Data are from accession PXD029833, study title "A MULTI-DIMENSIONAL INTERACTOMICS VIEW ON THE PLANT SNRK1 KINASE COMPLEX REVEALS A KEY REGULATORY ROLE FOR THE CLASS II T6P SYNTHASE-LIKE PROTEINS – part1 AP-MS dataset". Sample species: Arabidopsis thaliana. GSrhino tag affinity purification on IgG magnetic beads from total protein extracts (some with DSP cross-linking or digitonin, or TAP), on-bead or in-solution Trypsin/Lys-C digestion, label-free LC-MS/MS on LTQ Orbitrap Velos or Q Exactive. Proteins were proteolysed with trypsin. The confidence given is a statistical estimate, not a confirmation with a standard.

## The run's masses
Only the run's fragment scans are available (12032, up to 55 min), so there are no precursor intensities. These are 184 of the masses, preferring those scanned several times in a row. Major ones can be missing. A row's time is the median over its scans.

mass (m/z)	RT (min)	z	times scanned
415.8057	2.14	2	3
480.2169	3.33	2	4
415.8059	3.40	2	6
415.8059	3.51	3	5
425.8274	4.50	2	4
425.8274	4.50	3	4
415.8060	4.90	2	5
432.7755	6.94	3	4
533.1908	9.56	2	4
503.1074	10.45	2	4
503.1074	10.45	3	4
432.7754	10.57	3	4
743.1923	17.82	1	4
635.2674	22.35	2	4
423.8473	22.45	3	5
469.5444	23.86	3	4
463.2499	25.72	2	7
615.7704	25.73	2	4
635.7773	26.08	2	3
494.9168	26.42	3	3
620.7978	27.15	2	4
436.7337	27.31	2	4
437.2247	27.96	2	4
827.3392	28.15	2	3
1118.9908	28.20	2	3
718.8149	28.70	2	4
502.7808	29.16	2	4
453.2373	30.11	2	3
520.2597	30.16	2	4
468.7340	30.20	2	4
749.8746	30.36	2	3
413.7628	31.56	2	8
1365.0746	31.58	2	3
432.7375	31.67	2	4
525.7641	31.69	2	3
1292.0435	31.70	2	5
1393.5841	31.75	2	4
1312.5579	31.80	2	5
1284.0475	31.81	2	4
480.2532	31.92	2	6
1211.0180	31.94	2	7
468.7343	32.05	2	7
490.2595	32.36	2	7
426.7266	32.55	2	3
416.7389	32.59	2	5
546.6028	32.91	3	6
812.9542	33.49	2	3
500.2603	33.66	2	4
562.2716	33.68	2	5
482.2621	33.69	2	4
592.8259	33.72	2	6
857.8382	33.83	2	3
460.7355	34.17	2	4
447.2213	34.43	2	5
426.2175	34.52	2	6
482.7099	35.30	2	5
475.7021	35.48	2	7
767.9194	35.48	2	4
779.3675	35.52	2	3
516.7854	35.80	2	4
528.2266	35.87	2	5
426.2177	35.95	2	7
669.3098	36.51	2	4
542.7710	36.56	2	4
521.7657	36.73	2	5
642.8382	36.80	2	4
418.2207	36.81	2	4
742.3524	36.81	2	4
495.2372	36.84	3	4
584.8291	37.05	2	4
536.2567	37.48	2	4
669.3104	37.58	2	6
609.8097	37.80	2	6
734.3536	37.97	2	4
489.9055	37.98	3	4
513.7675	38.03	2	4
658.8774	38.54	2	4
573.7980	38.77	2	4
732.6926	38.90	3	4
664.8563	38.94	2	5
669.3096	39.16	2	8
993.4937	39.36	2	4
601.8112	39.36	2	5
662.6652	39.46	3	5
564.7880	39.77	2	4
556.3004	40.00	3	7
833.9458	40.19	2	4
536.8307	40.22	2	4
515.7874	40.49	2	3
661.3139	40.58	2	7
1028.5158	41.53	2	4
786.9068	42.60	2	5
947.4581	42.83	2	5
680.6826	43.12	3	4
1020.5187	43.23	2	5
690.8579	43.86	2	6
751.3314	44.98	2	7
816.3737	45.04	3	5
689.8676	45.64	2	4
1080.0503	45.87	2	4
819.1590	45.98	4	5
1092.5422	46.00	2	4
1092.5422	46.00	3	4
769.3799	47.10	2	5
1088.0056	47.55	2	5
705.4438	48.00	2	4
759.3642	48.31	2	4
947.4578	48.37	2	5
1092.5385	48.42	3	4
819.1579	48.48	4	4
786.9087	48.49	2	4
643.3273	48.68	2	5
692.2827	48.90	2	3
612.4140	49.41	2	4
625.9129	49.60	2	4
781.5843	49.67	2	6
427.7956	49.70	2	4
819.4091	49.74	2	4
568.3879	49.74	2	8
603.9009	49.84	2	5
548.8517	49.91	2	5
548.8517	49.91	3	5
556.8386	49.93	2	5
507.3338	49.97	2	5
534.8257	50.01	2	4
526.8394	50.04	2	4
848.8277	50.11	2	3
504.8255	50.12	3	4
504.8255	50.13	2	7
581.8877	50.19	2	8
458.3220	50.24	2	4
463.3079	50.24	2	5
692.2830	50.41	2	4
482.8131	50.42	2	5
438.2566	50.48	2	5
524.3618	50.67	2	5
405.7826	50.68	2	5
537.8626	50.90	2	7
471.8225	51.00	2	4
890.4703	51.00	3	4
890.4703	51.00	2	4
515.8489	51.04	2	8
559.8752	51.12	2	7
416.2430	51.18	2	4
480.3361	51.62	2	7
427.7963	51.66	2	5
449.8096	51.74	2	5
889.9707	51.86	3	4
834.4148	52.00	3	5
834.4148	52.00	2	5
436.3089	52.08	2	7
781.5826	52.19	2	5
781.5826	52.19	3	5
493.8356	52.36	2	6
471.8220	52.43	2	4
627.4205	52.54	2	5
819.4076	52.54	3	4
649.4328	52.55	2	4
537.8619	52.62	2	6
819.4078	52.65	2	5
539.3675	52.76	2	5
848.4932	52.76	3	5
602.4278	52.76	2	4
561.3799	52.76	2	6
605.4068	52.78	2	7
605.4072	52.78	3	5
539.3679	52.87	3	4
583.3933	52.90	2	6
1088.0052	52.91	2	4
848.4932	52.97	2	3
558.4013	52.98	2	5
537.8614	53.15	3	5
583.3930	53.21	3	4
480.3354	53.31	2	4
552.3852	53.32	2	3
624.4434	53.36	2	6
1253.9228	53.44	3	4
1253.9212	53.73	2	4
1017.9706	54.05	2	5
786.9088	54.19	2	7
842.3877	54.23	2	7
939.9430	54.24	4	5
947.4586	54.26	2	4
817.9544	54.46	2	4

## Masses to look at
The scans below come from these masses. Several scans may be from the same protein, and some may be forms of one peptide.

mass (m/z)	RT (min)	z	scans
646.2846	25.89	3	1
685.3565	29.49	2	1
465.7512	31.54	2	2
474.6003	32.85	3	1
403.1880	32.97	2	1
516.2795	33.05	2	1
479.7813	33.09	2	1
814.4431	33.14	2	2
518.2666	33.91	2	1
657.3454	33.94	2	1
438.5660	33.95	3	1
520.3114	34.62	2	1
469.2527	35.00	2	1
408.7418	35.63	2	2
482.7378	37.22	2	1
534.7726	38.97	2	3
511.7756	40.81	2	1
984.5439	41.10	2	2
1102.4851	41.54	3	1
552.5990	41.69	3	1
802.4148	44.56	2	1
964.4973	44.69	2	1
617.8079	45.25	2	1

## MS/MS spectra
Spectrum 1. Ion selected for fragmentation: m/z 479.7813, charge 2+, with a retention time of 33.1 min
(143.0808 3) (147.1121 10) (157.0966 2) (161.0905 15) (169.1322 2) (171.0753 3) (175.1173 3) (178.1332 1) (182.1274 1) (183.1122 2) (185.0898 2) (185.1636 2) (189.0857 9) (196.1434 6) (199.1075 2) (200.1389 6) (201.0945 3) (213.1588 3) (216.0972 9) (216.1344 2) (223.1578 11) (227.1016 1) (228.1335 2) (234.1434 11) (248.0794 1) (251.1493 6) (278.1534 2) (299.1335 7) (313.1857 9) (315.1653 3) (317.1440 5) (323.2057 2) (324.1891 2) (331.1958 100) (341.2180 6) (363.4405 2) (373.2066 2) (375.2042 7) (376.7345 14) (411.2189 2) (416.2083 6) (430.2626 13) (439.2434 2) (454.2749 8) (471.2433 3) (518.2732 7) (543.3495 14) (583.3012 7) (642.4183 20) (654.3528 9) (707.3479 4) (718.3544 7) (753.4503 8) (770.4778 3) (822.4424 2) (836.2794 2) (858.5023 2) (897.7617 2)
Candidate sequences: {"TSQVLVPSK": "firm"}
Assignments: 147.1121: y1, 157.0966: internal PS-CO, 161.0905: a2, 171.0753: b2-H2O, 185.0898: internal PS, 185.1636: internal VL-CO, 189.0857: b2, 200.1389: internal QV-CO, 213.1588: internal VL, 216.0972: internal SQ, 216.1344: y2-H2O, 228.1335: internal QV, 234.1434: y2, 299.1335: b3-H2O, 313.1857: y3-H2O, 315.1653: internal SQV, 317.1440: b3, 331.1958: y3, 341.2180: internal QVL, 376.7345: y7-H2O 2+, 416.2083: b4, 430.2626: y4, 543.3495: y5, 642.4183: y6, 753.4503: y7-NH3, 770.4778: y7

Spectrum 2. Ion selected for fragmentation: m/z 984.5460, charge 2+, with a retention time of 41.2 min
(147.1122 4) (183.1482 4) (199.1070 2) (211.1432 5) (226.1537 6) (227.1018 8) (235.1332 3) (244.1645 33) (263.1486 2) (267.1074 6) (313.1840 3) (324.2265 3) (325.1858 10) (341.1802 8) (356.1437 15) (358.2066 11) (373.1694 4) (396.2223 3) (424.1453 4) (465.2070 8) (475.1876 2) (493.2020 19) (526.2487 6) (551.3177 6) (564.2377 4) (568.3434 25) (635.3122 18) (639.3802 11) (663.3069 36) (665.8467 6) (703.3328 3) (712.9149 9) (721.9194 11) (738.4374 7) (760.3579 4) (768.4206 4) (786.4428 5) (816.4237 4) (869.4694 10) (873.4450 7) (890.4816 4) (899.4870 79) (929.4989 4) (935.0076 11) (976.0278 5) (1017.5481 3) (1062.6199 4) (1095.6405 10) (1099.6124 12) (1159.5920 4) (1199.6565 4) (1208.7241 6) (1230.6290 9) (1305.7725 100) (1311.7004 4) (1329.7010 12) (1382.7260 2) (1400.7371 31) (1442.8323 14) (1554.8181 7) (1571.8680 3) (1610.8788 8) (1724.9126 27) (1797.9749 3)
Candidate sequences: {"VAPEEHPILLTEAPLNPK": "firm"}
Source protein: Actin-1 (ACT1, P0CJ46)
Assignments: 147.1122: y1, 183.1482: internal PI-CO, 199.1070: internal PE-CO, 211.1432: internal PI, 226.1537: y2-H2O, 227.1018: internal PE, 244.1645: y2, 267.1074: internal EH, 324.2265: internal PIL, 325.1858: internal PLN, 341.1802: y3-NH3, 356.1437: internal PEE, 358.2066: y3, 396.2223: internal APLN, 493.2020: internal PEEH, 526.2487: b5, 551.3177: y5-NH3, 568.3434: y5, 635.3122: a6, 639.3802: y6, 663.3069: b6, 712.9149: y13-H2O 2+, 721.9194: y13 2+, 760.3579: b7, 768.4206: y7, 786.4428: y14 2+, 869.4694: y8, 873.4450: b8, 890.4816: y16-H2O 2+, 899.4870: y16 2+, 935.0076: y17 2+, 976.0278: precursor-NH3 2+, 1095.6405: y10, 1099.6124: b10, 1208.7241: y11, 1305.7725: y12, 1311.7004: b12-H2O, 1329.7010: b12, 1382.7260: b13-H2O, 1400.7371: b13, 1442.8323: y13, 1571.8680: y14, 1610.8788: b15, 1724.9126: b16, 1797.9749: y16

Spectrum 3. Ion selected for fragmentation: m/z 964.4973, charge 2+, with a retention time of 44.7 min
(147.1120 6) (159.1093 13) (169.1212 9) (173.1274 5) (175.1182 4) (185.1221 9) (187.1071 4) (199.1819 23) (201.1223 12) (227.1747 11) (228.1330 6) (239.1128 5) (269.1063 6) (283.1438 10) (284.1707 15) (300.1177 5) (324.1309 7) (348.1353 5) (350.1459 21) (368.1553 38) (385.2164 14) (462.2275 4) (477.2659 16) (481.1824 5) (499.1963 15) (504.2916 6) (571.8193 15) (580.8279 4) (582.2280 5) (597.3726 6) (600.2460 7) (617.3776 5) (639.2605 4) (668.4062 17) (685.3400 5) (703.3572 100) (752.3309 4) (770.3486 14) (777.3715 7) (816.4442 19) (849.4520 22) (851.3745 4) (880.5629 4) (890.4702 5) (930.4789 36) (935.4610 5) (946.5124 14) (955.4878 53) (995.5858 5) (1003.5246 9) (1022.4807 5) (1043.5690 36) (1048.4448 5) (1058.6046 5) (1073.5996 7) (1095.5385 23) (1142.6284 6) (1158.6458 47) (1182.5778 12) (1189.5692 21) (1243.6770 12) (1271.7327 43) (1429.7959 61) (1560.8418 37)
Candidate sequences: {"ETHMTGIYDLVAVLTHK": "firm"}
Source protein: Ubiquitin carboxyl-terminal hydrolase 6 (UBP6, Q949Y0)
Assignments: 147.1120: y1, 239.1128: internal TH, 269.1063: internal HM, 284.1707: y2, 350.1459: b3-H2O, 368.1553: b3, 385.2164: y3, 481.1824: b4-H2O, 499.1963: b4, 582.2280: b5-H2O, 597.3726: y5, 600.2460: b5, 639.2605: b6-H2O, 668.4062: y6, 752.3309: b7-H2O, 770.3486: b7, 849.4520: y15 2+, 880.5629: y8, 955.4878: precursor-H2O 2+, 995.5858: y9, 1048.4448: b9, 1158.6458: y10, 1271.7327: y11, 1429.7959: y13, 1560.8418: y14

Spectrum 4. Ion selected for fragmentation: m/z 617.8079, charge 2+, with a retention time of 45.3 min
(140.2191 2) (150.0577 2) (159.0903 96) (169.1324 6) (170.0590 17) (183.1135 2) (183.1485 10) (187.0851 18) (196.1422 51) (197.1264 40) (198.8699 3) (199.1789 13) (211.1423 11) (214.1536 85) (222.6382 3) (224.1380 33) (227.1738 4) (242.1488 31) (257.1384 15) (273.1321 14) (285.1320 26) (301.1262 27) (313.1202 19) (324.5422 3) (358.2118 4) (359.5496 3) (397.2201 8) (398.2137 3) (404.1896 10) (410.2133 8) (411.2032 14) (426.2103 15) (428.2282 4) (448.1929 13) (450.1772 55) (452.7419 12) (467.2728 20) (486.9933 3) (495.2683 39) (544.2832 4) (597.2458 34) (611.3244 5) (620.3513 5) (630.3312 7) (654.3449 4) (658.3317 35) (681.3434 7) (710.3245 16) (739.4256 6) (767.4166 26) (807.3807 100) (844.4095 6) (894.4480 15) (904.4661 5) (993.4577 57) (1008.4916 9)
Candidate sequences: {"QIWPLFHYM": "tentative", "QLWPLFHYM": "tentative"}
Source protein: Probable alpha,alpha-trehalose-phosphate synthase [UDP-forming] 7 (TPS7, Q9LMI0) (or a close relative)
Assignments, taking the likeliest candidate: 150.0577: y1, 159.0903: Imm-W, 183.1485: internal PL-CO, 211.1423: internal PL, 214.1536: a2, 224.1380: b2-H2O, 242.1488: b2, 257.1384: internal FH-CO, 273.1321: internal HY-CO, 285.1320: internal FH, 301.1262: internal HY, 313.1202: y2, 358.2118: internal PLF, 397.2201: internal IWP, 398.2137: internal LFH, 404.1896: y6 2+, 410.2133: b3-H2O, 411.2032: b3-NH3, 428.2282: b3, 448.1929: internal FHY, 450.1772: y3, 452.7419: b7-H2O 2+, 495.2683: internal PLFH, 597.2458: y4, 620.3513: b5-H2O, 658.3317: internal PLFHY, 710.3245: y5, 767.4166: b6-H2O, 807.3807: y6, 993.4577: y7

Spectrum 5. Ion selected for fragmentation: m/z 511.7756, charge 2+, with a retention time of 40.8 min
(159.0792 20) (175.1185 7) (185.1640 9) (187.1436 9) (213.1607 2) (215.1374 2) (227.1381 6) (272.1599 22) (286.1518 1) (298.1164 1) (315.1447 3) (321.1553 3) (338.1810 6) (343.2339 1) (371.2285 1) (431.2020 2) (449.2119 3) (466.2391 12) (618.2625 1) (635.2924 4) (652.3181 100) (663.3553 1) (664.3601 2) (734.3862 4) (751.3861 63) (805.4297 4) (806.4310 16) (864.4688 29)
Candidate sequences: {"SALVWQYR": "firm"}
Source protein: Probable alpha,alpha-trehalose-phosphate synthase [UDP-forming] 7 (TPS7, Q9LMI0)
Assignments: 175.1185: y1, 185.1640: internal LV-CO, 213.1607: internal LV, 272.1599: b3, 286.1518: internal VW, 315.1447: internal WQ, 321.1553: y2-NH3, 338.1810: y2, 343.2339: a4, 371.2285: b4, 449.2119: y3-NH3, 466.2391: y3, 635.2924: y4-NH3, 652.3181: y4, 751.3861: y5, 864.4688: y6

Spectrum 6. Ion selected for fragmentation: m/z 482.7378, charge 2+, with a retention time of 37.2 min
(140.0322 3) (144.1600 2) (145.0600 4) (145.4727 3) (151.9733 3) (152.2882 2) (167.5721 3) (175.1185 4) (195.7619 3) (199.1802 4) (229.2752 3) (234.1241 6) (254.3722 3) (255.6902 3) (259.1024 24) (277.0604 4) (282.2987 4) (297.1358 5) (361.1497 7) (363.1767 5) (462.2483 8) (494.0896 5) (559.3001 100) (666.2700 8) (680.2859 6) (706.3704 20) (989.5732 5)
Candidate sequences: {"SGNFPVMGR": "firm"}
Source protein: Probable alpha,alpha-trehalose-phosphate synthase [UDP-forming] 7 (TPS7, Q9LMI0)
Assignments: 145.0600: b2, 175.1185: y1, 259.1024: b3, 363.1767: y3, 462.2483: y4, 559.3001: y5, 706.3704: y6

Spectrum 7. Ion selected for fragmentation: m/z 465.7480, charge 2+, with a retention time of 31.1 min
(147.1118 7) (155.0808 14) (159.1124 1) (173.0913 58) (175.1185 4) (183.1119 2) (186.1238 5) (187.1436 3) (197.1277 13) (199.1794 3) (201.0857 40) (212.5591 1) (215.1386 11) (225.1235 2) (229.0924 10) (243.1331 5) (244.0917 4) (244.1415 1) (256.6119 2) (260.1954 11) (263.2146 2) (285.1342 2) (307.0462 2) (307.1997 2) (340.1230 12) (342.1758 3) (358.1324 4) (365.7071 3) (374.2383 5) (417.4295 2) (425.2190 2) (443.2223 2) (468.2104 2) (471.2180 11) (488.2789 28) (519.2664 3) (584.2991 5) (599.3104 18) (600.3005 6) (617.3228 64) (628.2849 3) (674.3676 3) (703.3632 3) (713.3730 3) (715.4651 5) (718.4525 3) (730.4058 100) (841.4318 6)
Candidate sequences: {"AEIENNLK": "firm"}
Source protein: E3 ubiquitin ligase PQT3-like (At5g47430, B9DFV2)
Assignments: 147.1118: y1, 173.0913: a2, 201.0857: b2, 215.1386: internal EI-CO, 225.1235: internal EI-H2O, 229.0924: internal NN, 243.1331: internal EI, 244.0917: internal EN, 260.1954: y2, 340.1230: internal ENN-H2O, 342.1758: internal NNL, 358.1324: internal ENN, 365.7071: y6 2+, 374.2383: y3, 471.2180: internal IENN, 488.2789: y4, 599.3104: y5-H2O, 600.3005: y5-NH3, 617.3228: y5, 713.3730: y6-NH3, 730.4058: y6, 841.4318: y7-H2O

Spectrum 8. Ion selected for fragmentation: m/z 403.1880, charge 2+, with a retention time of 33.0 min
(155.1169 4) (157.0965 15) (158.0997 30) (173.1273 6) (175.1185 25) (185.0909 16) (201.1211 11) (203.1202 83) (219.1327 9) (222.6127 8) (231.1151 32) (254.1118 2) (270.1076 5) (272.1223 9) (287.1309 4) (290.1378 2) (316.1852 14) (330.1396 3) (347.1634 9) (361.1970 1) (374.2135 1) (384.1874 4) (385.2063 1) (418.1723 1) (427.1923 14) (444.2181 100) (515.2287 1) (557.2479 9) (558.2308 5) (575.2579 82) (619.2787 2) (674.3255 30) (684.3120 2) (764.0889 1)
Candidate sequences: {"MVMPGDR": "firm"}
Source protein: Elongation factor Tu, chloroplastic (TUFA, P17745)
Assignments: 175.1185: y1, 203.1202: a2, 222.6127: y4 2+, 231.1151: b2, 270.1076: internal PGD, 330.1396: y3-NH3, 347.1634: y3, 427.1923: y4-NH3, 444.2181: y4, 557.2479: y5-H2O, 558.2308: y5-NH3, 575.2579: y5, 674.3255: y6

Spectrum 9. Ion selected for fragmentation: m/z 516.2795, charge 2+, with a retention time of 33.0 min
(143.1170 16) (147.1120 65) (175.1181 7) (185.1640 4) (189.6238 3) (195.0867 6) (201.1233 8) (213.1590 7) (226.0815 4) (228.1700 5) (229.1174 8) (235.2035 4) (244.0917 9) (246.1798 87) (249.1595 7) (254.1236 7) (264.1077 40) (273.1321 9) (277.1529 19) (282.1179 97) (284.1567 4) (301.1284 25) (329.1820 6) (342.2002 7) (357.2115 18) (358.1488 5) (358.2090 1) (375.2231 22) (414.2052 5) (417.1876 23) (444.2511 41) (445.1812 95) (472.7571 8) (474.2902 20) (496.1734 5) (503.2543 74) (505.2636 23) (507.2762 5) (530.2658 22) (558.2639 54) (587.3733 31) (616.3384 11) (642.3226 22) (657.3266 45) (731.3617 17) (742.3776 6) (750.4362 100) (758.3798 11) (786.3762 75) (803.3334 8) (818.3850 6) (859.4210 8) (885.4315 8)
Candidate sequences: {"SGHYIVEVK": "firm"}
Source protein: Probable alpha,alpha-trehalose-phosphate synthase [UDP-forming] 7 (TPS7, Q9LMI0)
Assignments: 147.1120: y1, 185.1640: internal IV-CO, 195.0867: internal GH, 201.1233: internal VE-CO, 213.1590: internal IV, 228.1700: y2-H2O, 229.1174: internal VE, 246.1798: y2, 249.1595: internal YI-CO, 254.1236: a3, 264.1077: b3-H2O, 273.1321: internal HY-CO, 277.1529: internal YI, 282.1179: b3, 301.1284: internal HY, 342.2002: internal IVE, 357.2115: y3-H2O, 358.1488: internal GHY, 375.2231: y3, 417.1876: a4, 444.2511: y7 2+, 445.1812: b4, 472.7571: y8 2+, 474.2902: y4, 505.2636: internal YIVE, 507.2762: precursor-H2O 2+, 530.2658: a5, 558.2639: b5, 587.3733: y5, 657.3266: b6, 750.4362: y6, 758.3798: a7, 786.3762: b7

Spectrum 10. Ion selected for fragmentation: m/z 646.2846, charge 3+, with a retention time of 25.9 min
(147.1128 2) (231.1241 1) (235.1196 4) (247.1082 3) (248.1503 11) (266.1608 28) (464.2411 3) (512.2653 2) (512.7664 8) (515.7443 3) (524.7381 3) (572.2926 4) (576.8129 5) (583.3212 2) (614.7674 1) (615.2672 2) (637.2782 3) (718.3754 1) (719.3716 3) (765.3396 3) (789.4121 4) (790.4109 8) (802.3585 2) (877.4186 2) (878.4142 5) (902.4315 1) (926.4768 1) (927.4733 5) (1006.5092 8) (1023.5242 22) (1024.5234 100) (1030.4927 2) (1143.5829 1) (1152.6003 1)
Candidate sequences: no reliable match

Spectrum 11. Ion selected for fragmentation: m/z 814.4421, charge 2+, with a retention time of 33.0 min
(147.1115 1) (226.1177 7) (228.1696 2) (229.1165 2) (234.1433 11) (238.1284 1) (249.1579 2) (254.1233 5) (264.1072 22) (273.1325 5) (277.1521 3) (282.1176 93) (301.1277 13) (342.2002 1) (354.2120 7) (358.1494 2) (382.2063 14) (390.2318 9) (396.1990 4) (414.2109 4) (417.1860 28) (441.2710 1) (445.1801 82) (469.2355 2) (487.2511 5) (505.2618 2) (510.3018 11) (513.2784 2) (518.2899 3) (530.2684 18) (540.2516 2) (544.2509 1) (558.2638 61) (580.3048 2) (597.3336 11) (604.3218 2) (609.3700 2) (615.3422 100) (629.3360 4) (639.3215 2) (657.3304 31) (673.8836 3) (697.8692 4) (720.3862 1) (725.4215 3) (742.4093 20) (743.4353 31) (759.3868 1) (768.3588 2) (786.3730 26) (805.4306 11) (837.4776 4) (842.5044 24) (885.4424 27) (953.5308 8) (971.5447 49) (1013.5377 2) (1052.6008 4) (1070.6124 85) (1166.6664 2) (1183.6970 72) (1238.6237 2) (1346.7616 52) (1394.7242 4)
Against scan 9, this peptide measures about 596.33 Da heavier. The peaks in common include scan 9's b3, b4, b5, b6, b7 and y1. Shifted by that mass: that scan's y2 to 842.5044 (y8 here), y3 to 971.5447 (y9 here), y4 to 1070.6124 (y10 here), y5 to 1183.6970 (y11 here), y6 to 1346.7616 (y12 here).
Candidate sequences: {"SGHYIVEVKPQGVSK": "firm"}
Source protein: Probable alpha,alpha-trehalose-phosphate synthase [UDP-forming] 7 (TPS7, Q9LMI0)
Assignments: 147.1115: y1, 226.1177: internal PQ, 228.1696: internal VK, 229.1165: internal VE, 234.1433: y2, 249.1579: internal YI-CO, 254.1233: a3, 264.1072: b3-H2O, 273.1325: internal HY-CO, 277.1521: internal YI, 282.1176: b3, 301.1277: internal HY, 342.2002: internal IVE, 354.2120: internal KPQ, 358.1494: internal GHY, 382.2063: internal PQGV, 390.2318: y4, 414.2109: internal HYI, 417.1860: a4, 441.2710: internal IVEV, 445.1801: b4, 469.2355: internal PQGVS, 505.2618: internal YIVE, 513.2784: internal HYIV, 518.2899: y5, 530.2684: a5, 540.2516: b5-H2O, 558.2638: b5, 597.3336: y6-H2O, 615.3422: y6, 629.3360: a6, 639.3215: b6-H2O, 657.3304: b6, 673.8836: y12 2+, 697.8692: b13 2+, 725.4215: y7-H2O, 742.4093: y13 2+, 743.4353: y7, 768.3588: b7-H2O, 786.3730: b7, 805.4306: precursor-H2O 2+, 842.5044: y8, 885.4424: b8, 953.5308: y9-H2O, 971.5447: y9, 1013.5377: b9, 1052.6008: y10-H2O, 1070.6124: y10, 1166.6664: y11-NH3, 1183.6970: y11, 1346.7616: y12, 1394.7242: b13

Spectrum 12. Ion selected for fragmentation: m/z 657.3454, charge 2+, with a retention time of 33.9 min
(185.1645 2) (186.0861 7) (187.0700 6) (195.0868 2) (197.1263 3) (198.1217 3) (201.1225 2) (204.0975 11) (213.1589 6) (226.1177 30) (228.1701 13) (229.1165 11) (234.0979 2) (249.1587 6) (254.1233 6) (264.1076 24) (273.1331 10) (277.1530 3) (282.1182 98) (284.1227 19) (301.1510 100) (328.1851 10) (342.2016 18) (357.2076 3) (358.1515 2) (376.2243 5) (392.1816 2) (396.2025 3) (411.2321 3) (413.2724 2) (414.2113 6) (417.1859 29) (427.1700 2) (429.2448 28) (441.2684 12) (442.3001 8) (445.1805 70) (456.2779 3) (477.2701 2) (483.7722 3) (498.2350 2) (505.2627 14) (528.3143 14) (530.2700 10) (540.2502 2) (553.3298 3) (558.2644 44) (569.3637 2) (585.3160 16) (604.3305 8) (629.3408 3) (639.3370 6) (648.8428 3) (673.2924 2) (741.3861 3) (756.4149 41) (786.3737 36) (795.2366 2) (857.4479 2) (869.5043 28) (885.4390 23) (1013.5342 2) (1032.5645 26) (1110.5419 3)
Relative to scan 9, the neutral mass is about 282.13 Da heavier. The peaks in common include scan 9's b3, b4, b5 and b7. Shifted by that mass: scan 9's y1 to 429.2448 (y4 here), y2 to 528.3143 (y5 here), y4 to 756.4149 (y7 here), y5 to 869.5043 (y8 here), y6 to 1032.5645 (y9 here).
Candidate sequences: {"SGHYIVEVKPQG": "firm"}
Source protein: Probable alpha,alpha-trehalose-phosphate synthase [UDP-forming] 7 (TPS7, Q9LMI0)
Assignments: 185.1645: internal IV-CO, 186.0861: y2-H2O, 187.0700: y2-NH3, 195.0868: internal GH, 198.1217: internal PQ-CO, 201.1225: internal VE-CO, 204.0975: y2, 213.1589: internal IV, 226.1177: internal PQ, 228.1701: internal VK, 229.1165: internal VE, 249.1587: internal YI-CO, 254.1233: a3, 264.1076: b3-H2O, 277.1530: internal YI, 282.1182: b3, 284.1227: y3-NH3, 301.1510: y3, 328.1851: internal VEV, 342.2016: internal IVE, 358.1515: internal GHY, 411.2321: y4-H2O, 414.2113: internal HYI, 417.1859: a4, 427.1700: b4-H2O, 429.2448: y4, 441.2684: internal IVEV, 445.1805: b4, 456.2779: internal VEVK, 505.2627: internal YIVE, 528.3143: y5, 530.2700: a5, 540.2502: b5-H2O, 558.2644: b5, 585.3160: y10 2+, 639.3370: y6-H2O, 756.4149: y7, 786.3737: b7, 857.4479: a8, 869.5043: y8, 885.4390: b8, 1013.5342: b9, 1032.5645: y9

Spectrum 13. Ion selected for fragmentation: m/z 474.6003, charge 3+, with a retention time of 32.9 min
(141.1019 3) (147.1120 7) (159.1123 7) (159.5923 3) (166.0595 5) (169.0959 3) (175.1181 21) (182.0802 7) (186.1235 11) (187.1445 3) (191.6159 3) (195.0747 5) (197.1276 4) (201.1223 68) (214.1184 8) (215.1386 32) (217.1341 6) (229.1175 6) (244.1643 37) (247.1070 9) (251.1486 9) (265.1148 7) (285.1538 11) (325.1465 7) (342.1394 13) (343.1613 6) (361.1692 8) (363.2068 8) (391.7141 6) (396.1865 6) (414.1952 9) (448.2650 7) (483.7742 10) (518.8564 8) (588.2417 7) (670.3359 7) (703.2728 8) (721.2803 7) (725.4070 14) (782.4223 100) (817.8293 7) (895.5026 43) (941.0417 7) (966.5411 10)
Candidate sequences: {"IENVAIGPNNRPK": "firm"}
Source protein: Peptidyl-prolyl cis-trans isomerase CYP22 (CYP22, Q9ZVJ4)
Assignments: 147.1120: y1, 186.1235: internal NV-CO, 214.1184: internal NV, 215.1386: a2, 244.1643: y2, 285.1538: internal NVA, 325.1465: internal ENV-H2O, 343.1613: internal ENV, 363.2068: y6 2+, 391.7141: y7 2+, 414.1952: internal ENVA, 483.7742: y9 2+, 725.4070: y6, 782.4223: y7, 895.5026: y8, 966.5411: y9

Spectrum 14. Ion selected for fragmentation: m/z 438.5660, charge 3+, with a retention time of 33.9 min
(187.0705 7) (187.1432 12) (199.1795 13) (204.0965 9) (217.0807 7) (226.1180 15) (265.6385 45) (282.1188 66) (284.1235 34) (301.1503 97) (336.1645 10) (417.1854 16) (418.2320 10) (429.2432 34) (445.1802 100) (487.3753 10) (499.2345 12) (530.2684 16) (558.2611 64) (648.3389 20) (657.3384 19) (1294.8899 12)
Same neutral mass as scan 12, in a different charge state and at about the same time. Shared peaks include scan 12's b3, b4, b5, y2, y3 and y4.
Candidate sequences: {"SGHYIVEVKPQG": "firm"}
Source protein: Probable alpha,alpha-trehalose-phosphate synthase [UDP-forming] 7 (TPS7, Q9LMI0)
Assignments: 187.0705: y2-NH3, 204.0965: y2, 226.1180: internal PQ, 282.1188: b3, 284.1235: y3-NH3, 301.1503: y3, 417.1854: a4, 429.2432: y4, 445.1802: b4, 530.2684: a5, 558.2611: b5, 657.3384: b6

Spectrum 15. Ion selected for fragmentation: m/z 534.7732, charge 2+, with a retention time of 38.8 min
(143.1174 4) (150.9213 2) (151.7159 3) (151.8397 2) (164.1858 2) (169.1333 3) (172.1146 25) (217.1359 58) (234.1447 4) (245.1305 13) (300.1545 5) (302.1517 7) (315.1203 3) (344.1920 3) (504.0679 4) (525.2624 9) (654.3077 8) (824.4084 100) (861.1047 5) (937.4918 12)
Candidate sequences: {"MLGLEYQSK": "firm"}
Source protein: Probable alpha,alpha-trehalose-phosphate synthase [UDP-forming] 7 (TPS7, Q9LMI0)
Assignments: 217.1359: a2, 234.1447: y2, 245.1305: b2, 300.1545: internal GLE, 302.1517: b3, 344.1920: y3-H2O, 525.2624: y4, 654.3077: y5, 824.4084: y7, 937.4918: y8

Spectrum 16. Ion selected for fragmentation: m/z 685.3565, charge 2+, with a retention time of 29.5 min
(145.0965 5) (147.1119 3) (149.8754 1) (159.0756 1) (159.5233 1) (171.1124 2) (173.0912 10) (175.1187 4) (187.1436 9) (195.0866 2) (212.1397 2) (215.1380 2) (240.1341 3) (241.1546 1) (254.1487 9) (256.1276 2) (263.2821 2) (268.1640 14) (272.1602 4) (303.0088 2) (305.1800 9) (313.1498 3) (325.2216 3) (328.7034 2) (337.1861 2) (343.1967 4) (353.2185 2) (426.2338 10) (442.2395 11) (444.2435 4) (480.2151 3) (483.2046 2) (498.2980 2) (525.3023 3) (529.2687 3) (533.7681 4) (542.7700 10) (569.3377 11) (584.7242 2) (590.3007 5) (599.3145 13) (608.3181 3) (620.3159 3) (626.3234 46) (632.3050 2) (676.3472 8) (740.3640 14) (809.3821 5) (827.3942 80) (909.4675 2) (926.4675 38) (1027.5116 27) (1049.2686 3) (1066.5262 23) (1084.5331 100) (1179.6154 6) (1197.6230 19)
Candidate sequences: {"ATIGTVSNPSHGTK": "firm"}
Source protein: Large ribosomal subunit protein uL2my, C-terminal part (RPL2-C, Q8VZU4)
Assignments: 145.0965: a2, 147.1119: y1, 159.0756: internal GT, 171.1124: internal IG, 173.0912: b2, 187.1436: internal TI-CO, 195.0866: internal HG, 215.1380: internal TI, 254.1487: internal TIG-H2O, 268.1640: b3-H2O, 272.1602: internal TIG, 305.1800: y3, 343.1967: b4, 426.2338: b5-H2O, 442.2395: y4, 444.2435: b5, 480.2151: internal PSHGT, 525.3023: b6-H2O, 529.2687: y5, 533.7681: y11-H2O 2+, 542.7700: y11 2+, 590.3007: y12-H2O 2+, 599.3145: y12 2+, 608.3181: y6-H2O, 626.3234: y6, 676.3472: precursor-H2O 2+, 740.3640: y7, 809.3821: y8-H2O, 827.3942: y8, 926.4675: y9, 1027.5116: y10, 1066.5262: y11-H2O, 1084.5331: y11, 1179.6154: y12-H2O, 1197.6230: y12

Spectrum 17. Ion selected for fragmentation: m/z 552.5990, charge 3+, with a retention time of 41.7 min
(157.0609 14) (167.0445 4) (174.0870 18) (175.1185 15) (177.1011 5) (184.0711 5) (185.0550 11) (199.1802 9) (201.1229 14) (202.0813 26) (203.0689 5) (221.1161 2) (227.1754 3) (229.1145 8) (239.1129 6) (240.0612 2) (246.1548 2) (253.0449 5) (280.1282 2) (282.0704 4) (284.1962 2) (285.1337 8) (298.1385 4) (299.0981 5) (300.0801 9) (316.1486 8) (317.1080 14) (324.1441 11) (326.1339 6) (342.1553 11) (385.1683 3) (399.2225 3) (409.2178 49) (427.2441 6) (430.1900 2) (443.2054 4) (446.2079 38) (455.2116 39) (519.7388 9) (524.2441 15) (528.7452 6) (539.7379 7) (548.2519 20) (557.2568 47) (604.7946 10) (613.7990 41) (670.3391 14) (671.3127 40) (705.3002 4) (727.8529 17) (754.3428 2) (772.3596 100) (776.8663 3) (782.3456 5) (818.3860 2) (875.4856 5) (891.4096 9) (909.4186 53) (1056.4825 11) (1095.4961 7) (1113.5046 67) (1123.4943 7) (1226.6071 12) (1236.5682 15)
Candidate sequences: {"NSDLIGFHTFDYAR": "firm"}
Source protein: Probable alpha,alpha-trehalose-phosphate synthase [UDP-forming] 7 (TPS7, Q9LMI0) (or a close relative)
Assignments: 174.0870: a2, 175.1185: y1, 184.0711: b2-H2O, 185.0550: b2-NH3, 199.1802: internal LI-CO, 202.0813: b2, 227.1754: internal LI, 239.1129: internal HT, 246.1548: y2, 284.1962: internal LIG, 285.1337: internal FH, 298.1385: internal SDL-H2O, 299.0981: b3-H2O, 300.0801: b3-NH3, 316.1486: internal SDL, 317.1080: b3, 342.1553: internal GFH, 399.2225: internal DLIG, 409.2178: y3, 430.1900: b4, 443.2054: internal GFHT, 446.2079: y7-H2O 2+, 455.2116: y7 2+, 519.7388: y8-H2O 2+, 524.2441: y4, 528.7452: y8 2+, 548.2519: y9-H2O 2+, 557.2568: y9 2+, 604.7946: y10-H2O 2+, 613.7990: y10 2+, 670.3391: y11 2+, 671.3127: y5, 727.8529: y12 2+, 754.3428: y6-H2O, 772.3596: y6, 891.4096: y7-H2O, 909.4186: y7, 1056.4825: y8, 1095.4961: y9-H2O, 1113.5046: y9

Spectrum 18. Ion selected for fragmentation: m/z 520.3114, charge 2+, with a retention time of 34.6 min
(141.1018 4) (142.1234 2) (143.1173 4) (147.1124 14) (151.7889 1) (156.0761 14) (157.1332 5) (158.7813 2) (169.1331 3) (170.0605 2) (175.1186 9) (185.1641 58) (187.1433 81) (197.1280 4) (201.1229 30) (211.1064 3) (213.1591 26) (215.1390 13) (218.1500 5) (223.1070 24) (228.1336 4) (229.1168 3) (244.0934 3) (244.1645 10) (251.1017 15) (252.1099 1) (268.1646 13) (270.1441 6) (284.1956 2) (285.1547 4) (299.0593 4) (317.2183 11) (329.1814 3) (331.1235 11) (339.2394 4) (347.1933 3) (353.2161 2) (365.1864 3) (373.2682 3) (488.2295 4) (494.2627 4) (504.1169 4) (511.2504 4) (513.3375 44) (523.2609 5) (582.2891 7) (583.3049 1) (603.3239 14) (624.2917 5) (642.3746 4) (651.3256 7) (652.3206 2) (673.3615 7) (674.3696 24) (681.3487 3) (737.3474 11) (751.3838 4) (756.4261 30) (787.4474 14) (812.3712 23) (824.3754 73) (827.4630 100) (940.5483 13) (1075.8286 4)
Candidate sequences: {"VLANEPVAVK": "firm"}
Source protein: Probable alpha,alpha-trehalose-phosphate synthase [UDP-forming] 7 (TPS7, Q9LMI0)
Assignments: 147.1124: y1, 185.1641: a2, 213.1591: b2, 268.1646: internal PVA, 284.1956: b3, 317.2183: y3, 513.3375: y5, 642.3746: y6, 756.4261: y7, 827.4630: y8, 940.5483: y9

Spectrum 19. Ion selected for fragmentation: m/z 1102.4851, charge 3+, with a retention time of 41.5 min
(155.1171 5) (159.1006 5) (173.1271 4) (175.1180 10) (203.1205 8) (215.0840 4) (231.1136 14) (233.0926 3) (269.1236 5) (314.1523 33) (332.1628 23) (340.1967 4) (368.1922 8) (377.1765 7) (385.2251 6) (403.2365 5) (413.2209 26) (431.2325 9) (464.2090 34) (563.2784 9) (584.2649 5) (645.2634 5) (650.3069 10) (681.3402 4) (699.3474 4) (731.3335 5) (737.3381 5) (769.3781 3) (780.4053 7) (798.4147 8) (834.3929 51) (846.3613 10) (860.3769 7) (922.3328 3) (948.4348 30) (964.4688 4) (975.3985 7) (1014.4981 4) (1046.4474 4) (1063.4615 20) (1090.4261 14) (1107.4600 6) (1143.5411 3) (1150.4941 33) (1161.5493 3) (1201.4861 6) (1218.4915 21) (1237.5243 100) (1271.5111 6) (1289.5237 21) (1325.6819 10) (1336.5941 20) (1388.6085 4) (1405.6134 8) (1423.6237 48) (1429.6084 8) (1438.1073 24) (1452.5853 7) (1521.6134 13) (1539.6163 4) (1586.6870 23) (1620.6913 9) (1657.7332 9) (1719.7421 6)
Candidate sequences: {"VMTVPGNVSEFDEDQAYSVSSDNPSSVSSDR": "firm"}
Source protein: Probable alpha,alpha-trehalose-phosphate synthase [UDP-forming] 7 (TPS7, Q9LMI0)
Assignments: 175.1180: y1, 203.1205: a2, 215.0840: internal MT-H2O, 231.1136: b2, 233.0926: internal MT, 269.1236: internal PGN, 314.1523: b3-H2O, 332.1628: b3, 368.1922: internal VPGN, 377.1765: y3, 403.2365: a4, 413.2209: b4-H2O, 431.2325: b4, 464.2090: y4, 563.2784: y5, 584.2649: internal PGNVSE, 650.3069: y6, 681.3402: b7-H2O, 699.3474: b7, 737.3381: y7, 780.4053: b8-H2O, 798.4147: b8, 834.3929: y8, 948.4348: y9, 1014.4981: b10, 1063.4615: y10, 1143.5411: b11-H2O, 1150.4941: y11, 1161.5493: b11, 1237.5243: y12, 1336.5941: y13, 1388.6085: b13-NH3, 1405.6134: b13, 1423.6237: y14, 1438.1073: y27 2+, 1586.6870: y15, 1657.7332: y16, 1719.7421: b16

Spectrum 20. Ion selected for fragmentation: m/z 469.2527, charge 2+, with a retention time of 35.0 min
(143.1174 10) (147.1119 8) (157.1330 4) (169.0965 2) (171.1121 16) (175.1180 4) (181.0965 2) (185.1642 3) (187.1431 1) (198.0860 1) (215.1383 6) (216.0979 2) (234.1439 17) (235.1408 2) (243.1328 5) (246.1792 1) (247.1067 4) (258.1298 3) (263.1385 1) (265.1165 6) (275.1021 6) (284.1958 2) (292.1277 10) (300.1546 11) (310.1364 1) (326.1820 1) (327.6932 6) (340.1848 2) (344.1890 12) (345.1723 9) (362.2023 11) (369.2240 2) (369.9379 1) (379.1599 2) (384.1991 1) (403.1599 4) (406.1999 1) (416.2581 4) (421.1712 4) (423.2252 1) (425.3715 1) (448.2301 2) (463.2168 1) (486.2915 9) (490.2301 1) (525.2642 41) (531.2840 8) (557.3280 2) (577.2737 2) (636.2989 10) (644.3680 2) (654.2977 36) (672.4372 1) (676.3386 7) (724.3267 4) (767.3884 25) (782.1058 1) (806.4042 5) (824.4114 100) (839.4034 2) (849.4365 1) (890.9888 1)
Relative to scan 15, the neutral mass is about 131.04 Da lighter. Shared peaks include that scan's y2, y4 and y7. Moved by the same mass: scan 15's b3 to 171.1121 (b2 here).
Candidate sequences: {"LGLEYQSK": "firm"}
Source protein: Probable alpha,alpha-trehalose-phosphate synthase [UDP-forming] 7 (TPS7, Q9LMI0)
Assignments: 143.1174: a2, 147.1119: y1, 171.1121: b2, 198.0860: internal QS-H2O, 215.1383: internal LE-CO, 216.0979: internal QS, 234.1439: y2, 243.1328: internal LE, 263.1385: y4 2+, 284.1958: b3, 292.1277: internal YQ, 300.1546: internal GLE, 344.1890: y3-H2O, 345.1723: y3-NH3, 362.2023: y3, 379.1599: internal YQS, 384.1991: y6 2+, 403.1599: internal EYQ-H2O, 421.1712: internal EYQ, 463.2168: internal GLEY, 525.2642: y4, 636.2989: y5-H2O, 767.3884: y6, 806.4042: y7-H2O, 824.4114: y7

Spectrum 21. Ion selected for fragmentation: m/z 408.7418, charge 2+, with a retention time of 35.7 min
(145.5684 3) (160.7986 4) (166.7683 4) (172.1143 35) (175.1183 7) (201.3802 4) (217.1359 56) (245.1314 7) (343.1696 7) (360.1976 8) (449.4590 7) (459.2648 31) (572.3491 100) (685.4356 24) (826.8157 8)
Candidate sequences: {"MIIVANR": "firm"}
Source protein: Probable alpha,alpha-trehalose-phosphate synthase [UDP-forming] 7 (TPS7, Q9LMI0)
Assignments: 175.1183: y1, 217.1359: a2, 245.1314: b2, 343.1696: y3-NH3, 360.1976: y3, 459.2648: y4, 572.3491: y5, 685.4356: y6

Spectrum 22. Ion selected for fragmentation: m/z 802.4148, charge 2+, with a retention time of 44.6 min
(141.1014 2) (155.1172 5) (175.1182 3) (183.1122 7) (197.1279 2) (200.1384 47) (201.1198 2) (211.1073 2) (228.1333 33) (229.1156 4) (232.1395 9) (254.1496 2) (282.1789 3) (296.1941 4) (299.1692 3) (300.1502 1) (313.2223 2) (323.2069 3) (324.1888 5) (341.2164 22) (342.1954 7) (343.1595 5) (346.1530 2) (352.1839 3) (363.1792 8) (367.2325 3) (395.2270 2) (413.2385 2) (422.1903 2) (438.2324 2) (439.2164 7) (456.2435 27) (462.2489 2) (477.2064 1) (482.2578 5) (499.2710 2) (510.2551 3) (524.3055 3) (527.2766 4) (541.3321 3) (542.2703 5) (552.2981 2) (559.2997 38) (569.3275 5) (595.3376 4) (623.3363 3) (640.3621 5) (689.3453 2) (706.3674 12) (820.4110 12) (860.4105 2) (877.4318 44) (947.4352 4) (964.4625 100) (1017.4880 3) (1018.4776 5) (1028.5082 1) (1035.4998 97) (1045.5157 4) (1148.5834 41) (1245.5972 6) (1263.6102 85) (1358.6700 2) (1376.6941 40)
Compared with scan 6, this peptide measures about 639.35 Da heavier. Shared peaks include that scan's y1, y3, y4, y5 and y6.
Candidate sequences: {"NLLDLASGNFPVMGR": "firm"}
Source protein: Probable alpha,alpha-trehalose-phosphate synthase [UDP-forming] 7 (TPS7, Q9LMI0)
Assignments: 175.1182: y1, 197.1279: internal PV, 200.1384: a2, 211.1073: b2-NH3, 228.1333: b2, 229.1156: internal LD, 232.1395: y2, 313.2223: a3, 323.2069: b3-H2O, 324.1888: b3-NH3, 341.2164: b3, 346.1530: y3-NH3, 363.1792: y3, 413.2385: internal LDLA, 438.2324: b4-H2O, 439.2164: y8 2+, 456.2435: b4, 462.2489: y4, 541.3321: a5, 542.2703: y5-NH3, 552.2981: b5-NH3, 559.2997: y5, 569.3275: b5, 623.3363: b6-NH3, 640.3621: b6, 689.3453: y6-NH3, 706.3674: y6, 820.4110: y7, 860.4105: y8-NH3, 877.4318: y8, 947.4352: y9-NH3, 964.4625: y9, 1017.4880: y10-H2O, 1018.4776: y10-NH3, 1028.5082: b10-NH3, 1035.4998: y10, 1148.5834: y11, 1245.5972: y12-H2O, 1263.6102: y12, 1376.6941: y13

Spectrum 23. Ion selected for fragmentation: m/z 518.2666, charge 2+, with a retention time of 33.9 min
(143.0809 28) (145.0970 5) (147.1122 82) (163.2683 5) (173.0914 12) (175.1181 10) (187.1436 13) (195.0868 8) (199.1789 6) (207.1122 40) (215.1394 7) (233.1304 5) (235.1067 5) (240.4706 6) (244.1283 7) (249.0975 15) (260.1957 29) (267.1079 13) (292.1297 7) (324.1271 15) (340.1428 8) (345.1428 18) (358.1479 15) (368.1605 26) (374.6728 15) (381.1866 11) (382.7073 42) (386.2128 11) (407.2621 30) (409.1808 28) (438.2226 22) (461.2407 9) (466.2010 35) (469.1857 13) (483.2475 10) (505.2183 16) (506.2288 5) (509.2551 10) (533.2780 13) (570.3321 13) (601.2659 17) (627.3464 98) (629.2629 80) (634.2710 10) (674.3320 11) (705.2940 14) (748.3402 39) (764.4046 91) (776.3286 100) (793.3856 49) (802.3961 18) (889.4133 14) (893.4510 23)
Candidate sequences: {"AAEHGYFLK": "firm"}
Source protein: Probable alpha,alpha-trehalose-phosphate synthase [UDP-forming] 7 (TPS7, Q9LMI0)
Assignments: 143.0809: b2, 147.1122: y1, 195.0868: internal HG, 244.1283: a3, 249.0975: internal EH-H2O, 260.1957: y2, 267.1079: internal EH, 324.1271: internal EHG, 358.1479: internal HGY, 368.1605: internal GYF, 381.1866: a4, 382.7073: y6 2+, 407.2621: y3, 409.1808: b4, 438.2226: y7-H2O 2+, 466.2010: b5, 505.2183: internal HGYF, 509.2551: precursor-H2O 2+, 570.3321: y4, 601.2659: a6, 627.3464: y5, 629.2629: b6, 748.3402: a7, 764.4046: y6, 776.3286: b7, 889.4133: b8, 893.4510: y7

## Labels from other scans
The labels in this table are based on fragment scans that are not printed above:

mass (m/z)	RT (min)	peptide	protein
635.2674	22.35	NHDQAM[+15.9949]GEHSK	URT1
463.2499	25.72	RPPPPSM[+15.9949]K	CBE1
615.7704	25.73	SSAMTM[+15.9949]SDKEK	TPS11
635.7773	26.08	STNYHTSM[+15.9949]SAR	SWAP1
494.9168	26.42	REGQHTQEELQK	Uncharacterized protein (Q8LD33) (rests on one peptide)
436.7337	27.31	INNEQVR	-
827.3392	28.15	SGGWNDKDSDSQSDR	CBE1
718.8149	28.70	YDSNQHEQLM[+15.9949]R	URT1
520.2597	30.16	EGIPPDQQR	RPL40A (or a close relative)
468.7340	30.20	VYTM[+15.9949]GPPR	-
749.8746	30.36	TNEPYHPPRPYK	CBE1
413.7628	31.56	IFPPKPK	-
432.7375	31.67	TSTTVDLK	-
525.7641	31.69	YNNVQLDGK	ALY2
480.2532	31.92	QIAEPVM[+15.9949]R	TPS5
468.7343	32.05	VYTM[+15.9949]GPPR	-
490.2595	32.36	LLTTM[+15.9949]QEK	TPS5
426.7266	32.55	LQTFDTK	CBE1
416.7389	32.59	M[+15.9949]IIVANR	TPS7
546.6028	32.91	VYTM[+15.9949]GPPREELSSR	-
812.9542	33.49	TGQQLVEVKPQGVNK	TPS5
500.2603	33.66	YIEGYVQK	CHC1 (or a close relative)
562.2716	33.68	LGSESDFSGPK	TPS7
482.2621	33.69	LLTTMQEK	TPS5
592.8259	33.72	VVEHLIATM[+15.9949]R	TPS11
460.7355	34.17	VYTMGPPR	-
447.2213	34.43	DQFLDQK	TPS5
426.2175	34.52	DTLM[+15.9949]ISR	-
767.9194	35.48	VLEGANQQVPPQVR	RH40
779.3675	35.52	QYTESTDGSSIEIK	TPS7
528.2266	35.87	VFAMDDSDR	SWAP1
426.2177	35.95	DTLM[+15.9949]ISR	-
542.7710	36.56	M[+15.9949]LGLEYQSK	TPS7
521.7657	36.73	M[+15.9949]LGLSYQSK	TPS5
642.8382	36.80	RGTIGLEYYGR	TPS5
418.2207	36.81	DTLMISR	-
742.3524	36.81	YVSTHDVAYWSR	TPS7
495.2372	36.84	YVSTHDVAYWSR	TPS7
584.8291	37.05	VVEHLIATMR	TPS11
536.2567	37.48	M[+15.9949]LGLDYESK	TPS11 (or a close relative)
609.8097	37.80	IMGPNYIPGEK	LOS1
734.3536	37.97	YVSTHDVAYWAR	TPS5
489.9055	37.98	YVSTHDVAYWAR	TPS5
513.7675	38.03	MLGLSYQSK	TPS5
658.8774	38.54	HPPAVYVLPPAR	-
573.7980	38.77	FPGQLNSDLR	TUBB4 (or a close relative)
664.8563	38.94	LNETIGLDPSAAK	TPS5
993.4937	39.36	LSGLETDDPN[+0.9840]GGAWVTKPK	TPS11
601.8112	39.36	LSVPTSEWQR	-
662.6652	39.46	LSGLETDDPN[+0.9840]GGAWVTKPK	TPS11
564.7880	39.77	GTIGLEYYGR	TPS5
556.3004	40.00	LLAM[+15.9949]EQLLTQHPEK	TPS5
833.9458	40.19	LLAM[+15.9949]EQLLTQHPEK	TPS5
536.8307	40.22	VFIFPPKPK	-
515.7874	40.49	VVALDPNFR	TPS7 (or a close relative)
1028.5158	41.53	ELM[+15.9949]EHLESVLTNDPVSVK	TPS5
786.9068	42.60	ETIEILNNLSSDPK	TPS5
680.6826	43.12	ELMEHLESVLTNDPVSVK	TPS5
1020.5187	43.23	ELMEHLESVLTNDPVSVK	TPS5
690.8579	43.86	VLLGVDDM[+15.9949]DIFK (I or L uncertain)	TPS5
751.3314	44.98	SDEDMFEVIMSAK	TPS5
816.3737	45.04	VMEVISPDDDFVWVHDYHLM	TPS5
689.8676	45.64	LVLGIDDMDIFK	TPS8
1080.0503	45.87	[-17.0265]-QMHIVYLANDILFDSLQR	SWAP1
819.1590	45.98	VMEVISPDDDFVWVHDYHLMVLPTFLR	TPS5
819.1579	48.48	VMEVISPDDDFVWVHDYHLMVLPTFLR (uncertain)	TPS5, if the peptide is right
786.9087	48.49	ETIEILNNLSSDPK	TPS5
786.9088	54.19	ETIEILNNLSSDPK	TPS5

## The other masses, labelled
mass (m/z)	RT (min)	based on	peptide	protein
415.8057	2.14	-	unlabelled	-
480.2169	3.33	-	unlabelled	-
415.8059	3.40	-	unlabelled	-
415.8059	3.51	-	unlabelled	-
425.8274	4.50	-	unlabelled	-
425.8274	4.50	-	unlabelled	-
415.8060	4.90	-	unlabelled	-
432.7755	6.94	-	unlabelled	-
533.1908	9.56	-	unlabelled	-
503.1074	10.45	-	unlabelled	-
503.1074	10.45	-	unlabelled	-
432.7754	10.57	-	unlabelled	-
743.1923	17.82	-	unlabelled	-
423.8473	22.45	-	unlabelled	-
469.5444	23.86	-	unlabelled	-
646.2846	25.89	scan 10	unlabelled	-
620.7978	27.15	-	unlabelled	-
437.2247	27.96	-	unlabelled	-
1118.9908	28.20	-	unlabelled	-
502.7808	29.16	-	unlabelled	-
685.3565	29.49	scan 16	ATIGTVSNPSHGTK	RPL2-C
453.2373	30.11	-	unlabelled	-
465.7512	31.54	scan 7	AEIENNLK	At5g47430
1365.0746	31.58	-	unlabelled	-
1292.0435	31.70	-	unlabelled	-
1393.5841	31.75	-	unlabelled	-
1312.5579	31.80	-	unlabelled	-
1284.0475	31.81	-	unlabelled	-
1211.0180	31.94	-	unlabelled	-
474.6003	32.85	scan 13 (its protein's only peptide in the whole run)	IENVAIGPNNRPK	CYP22 (rests on one peptide)
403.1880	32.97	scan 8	MVMPGDR	TUFA
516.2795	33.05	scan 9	SGHYIVEVK	TPS7
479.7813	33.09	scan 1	TSQVLVPSK	-
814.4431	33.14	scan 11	SGHYIVEVKPQGVSK	TPS7
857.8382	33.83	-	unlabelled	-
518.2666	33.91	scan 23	AAEHGYFLK	TPS7
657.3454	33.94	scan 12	SGHYIVEVKPQG	TPS7
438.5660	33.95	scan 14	SGHYIVEVKPQG	TPS7
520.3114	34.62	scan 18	VLANEPVAVK	TPS7
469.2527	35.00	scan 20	LGLEYQSK	TPS7
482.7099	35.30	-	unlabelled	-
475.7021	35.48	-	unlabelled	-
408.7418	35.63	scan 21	MIIVANR	TPS7
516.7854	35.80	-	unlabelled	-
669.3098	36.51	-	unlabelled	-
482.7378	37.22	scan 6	SGNFPVMGR	TPS7
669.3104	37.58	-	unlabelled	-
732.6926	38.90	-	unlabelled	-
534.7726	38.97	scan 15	MLGLEYQSK	TPS7
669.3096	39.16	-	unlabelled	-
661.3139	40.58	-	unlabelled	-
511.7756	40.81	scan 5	SALVWQYR	TPS7
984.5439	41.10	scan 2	VAPEEHPILLTEAPLNPK	ACT1
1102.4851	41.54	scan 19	VMTVPGNVSEFDEDQAYSVSSDNPSSVSSDR	TPS7
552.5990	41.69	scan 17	NSDLIGFHTFDYAR	TPS7 (or a close relative)
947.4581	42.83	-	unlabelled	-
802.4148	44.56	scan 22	NLLDLASGNFPVMGR	TPS7
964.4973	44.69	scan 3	ETHMTGIYDLVAVLTHK	UBP6
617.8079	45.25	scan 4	QIWPLFHYM (I or L uncertain)	TPS7 (or a close relative)
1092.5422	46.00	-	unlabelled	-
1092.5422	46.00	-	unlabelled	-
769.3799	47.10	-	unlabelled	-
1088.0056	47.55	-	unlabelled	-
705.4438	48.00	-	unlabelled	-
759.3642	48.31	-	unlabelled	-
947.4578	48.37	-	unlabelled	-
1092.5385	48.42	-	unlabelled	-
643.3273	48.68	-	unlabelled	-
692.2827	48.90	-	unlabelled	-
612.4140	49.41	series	probably a PEG-type polymer or detergent, in a series with steps of C2H4O	-
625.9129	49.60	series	probably a PEG-type polymer or detergent, in a series with steps of C2H4O	-
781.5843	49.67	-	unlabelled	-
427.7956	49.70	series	probably a PEG-type polymer or detergent, in a series with steps of C2H4O	-
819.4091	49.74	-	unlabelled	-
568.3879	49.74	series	probably a PEG-type polymer or detergent, in a series with steps of C2H4O	-
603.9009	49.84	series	probably a PEG-type polymer or detergent, in a series with steps of C2H4O	-
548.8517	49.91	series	probably a PEG-type polymer or detergent, in a series with steps of C2H4O	-
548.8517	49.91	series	probably a PEG-type polymer or detergent, in a series with steps of C2H4O	-
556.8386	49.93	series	probably a PEG-type polymer or detergent, in a series with steps of C2H4O	-
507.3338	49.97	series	probably a PEG-type polymer or detergent, in a series with steps of C2H4O	-
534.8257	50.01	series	probably a PEG-type polymer or detergent, in a series with steps of C2H4O	-
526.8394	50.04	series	probably a PEG-type polymer or detergent, in a series with steps of C2H4O	-
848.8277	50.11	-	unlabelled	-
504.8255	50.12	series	probably a PEG-type polymer or detergent, in a series with steps of C2H4O	-
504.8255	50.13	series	probably a PEG-type polymer or detergent, in a series with steps of C2H4O	-
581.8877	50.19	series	probably a PEG-type polymer or detergent, in a series with steps of C2H4O	-
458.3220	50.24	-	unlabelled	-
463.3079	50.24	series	probably a PEG-type polymer or detergent, in a series with steps of C2H4O	-
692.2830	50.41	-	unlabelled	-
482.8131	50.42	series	probably a PEG-type polymer or detergent, in a series with steps of C2H4O	-
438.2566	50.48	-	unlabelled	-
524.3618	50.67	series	probably a PEG-type polymer or detergent, in a series with steps of C2H4O	-
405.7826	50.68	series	probably a PEG-type polymer or detergent, in a series with steps of C2H4O	-
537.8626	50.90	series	probably a PEG-type polymer or detergent, in a series with steps of C2H4O	-
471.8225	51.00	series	probably a PEG-type polymer or detergent, in a series with steps of C2H4O	-
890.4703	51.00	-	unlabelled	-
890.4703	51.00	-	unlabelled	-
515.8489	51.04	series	probably a PEG-type polymer or detergent, in a series with steps of C2H4O	-
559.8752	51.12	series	probably a PEG-type polymer or detergent, in a series with steps of C2H4O	-
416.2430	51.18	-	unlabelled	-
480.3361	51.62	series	probably a PEG-type polymer or detergent, in a series with steps of C2H4O	-
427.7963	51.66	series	probably a PEG-type polymer or detergent, in a series with steps of C2H4O	-
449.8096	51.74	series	probably a PEG-type polymer or detergent, in a series with steps of C2H4O	-
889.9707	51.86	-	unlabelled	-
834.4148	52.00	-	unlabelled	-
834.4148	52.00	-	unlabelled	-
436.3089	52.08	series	probably a PEG-type polymer or detergent, in a series with steps of C2H4O	-
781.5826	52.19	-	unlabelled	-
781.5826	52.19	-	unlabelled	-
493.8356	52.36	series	probably a PEG-type polymer or detergent, in a series with steps of C2H4O	-
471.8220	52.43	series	probably a PEG-type polymer or detergent, in a series with steps of C2H4O	-
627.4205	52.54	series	probably a PEG-type polymer or detergent, in a series with steps of C2H4O	-
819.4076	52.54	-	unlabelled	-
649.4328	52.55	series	probably a PEG-type polymer or detergent, in a series with steps of C2H4O	-
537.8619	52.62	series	probably a PEG-type polymer or detergent, in a series with steps of C2H4O	-
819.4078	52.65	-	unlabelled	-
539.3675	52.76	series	probably a PEG-type polymer or detergent, in a series with steps of C2H4O	-
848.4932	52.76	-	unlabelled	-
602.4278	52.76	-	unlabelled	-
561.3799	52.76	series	probably a PEG-type polymer or detergent, in a series with steps of C2H4O	-
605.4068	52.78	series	probably a PEG-type polymer or detergent, in a series with steps of C2H4O	-
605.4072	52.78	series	probably a PEG-type polymer or detergent, in a series with steps of C2H4O	-
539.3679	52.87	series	probably a PEG-type polymer or detergent, in a series with steps of C2H4O	-
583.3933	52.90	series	probably a PEG-type polymer or detergent, in a series with steps of C2H4O	-
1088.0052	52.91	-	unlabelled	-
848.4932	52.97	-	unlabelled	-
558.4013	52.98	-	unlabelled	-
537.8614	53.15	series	probably a PEG-type polymer or detergent, in a series with steps of C2H4O	-
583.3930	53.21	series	probably a PEG-type polymer or detergent, in a series with steps of C2H4O	-
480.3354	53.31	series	probably a PEG-type polymer or detergent, in a series with steps of C2H4O	-
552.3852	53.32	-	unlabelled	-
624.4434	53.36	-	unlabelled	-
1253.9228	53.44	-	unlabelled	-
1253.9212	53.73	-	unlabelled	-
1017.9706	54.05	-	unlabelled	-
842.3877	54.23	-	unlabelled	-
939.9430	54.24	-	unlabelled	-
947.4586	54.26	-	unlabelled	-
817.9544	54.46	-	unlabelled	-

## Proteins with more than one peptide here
- Scans 4, 5, 6, 9, 11, 12, 14, 15, 17, 18, 19, 20, 21, 22 and 23: 14 peptides of Probable alpha,alpha-trehalose-phosphate synthase [UDP-forming] 7 (TPS7, Q9LMI0). These scans cover residues 8-22, 30-67, 151-159, 252-265, 274-282, 649-657, 700-707 and 728-752 of its 851 residues. 2 of the peptides could also come from a close relative.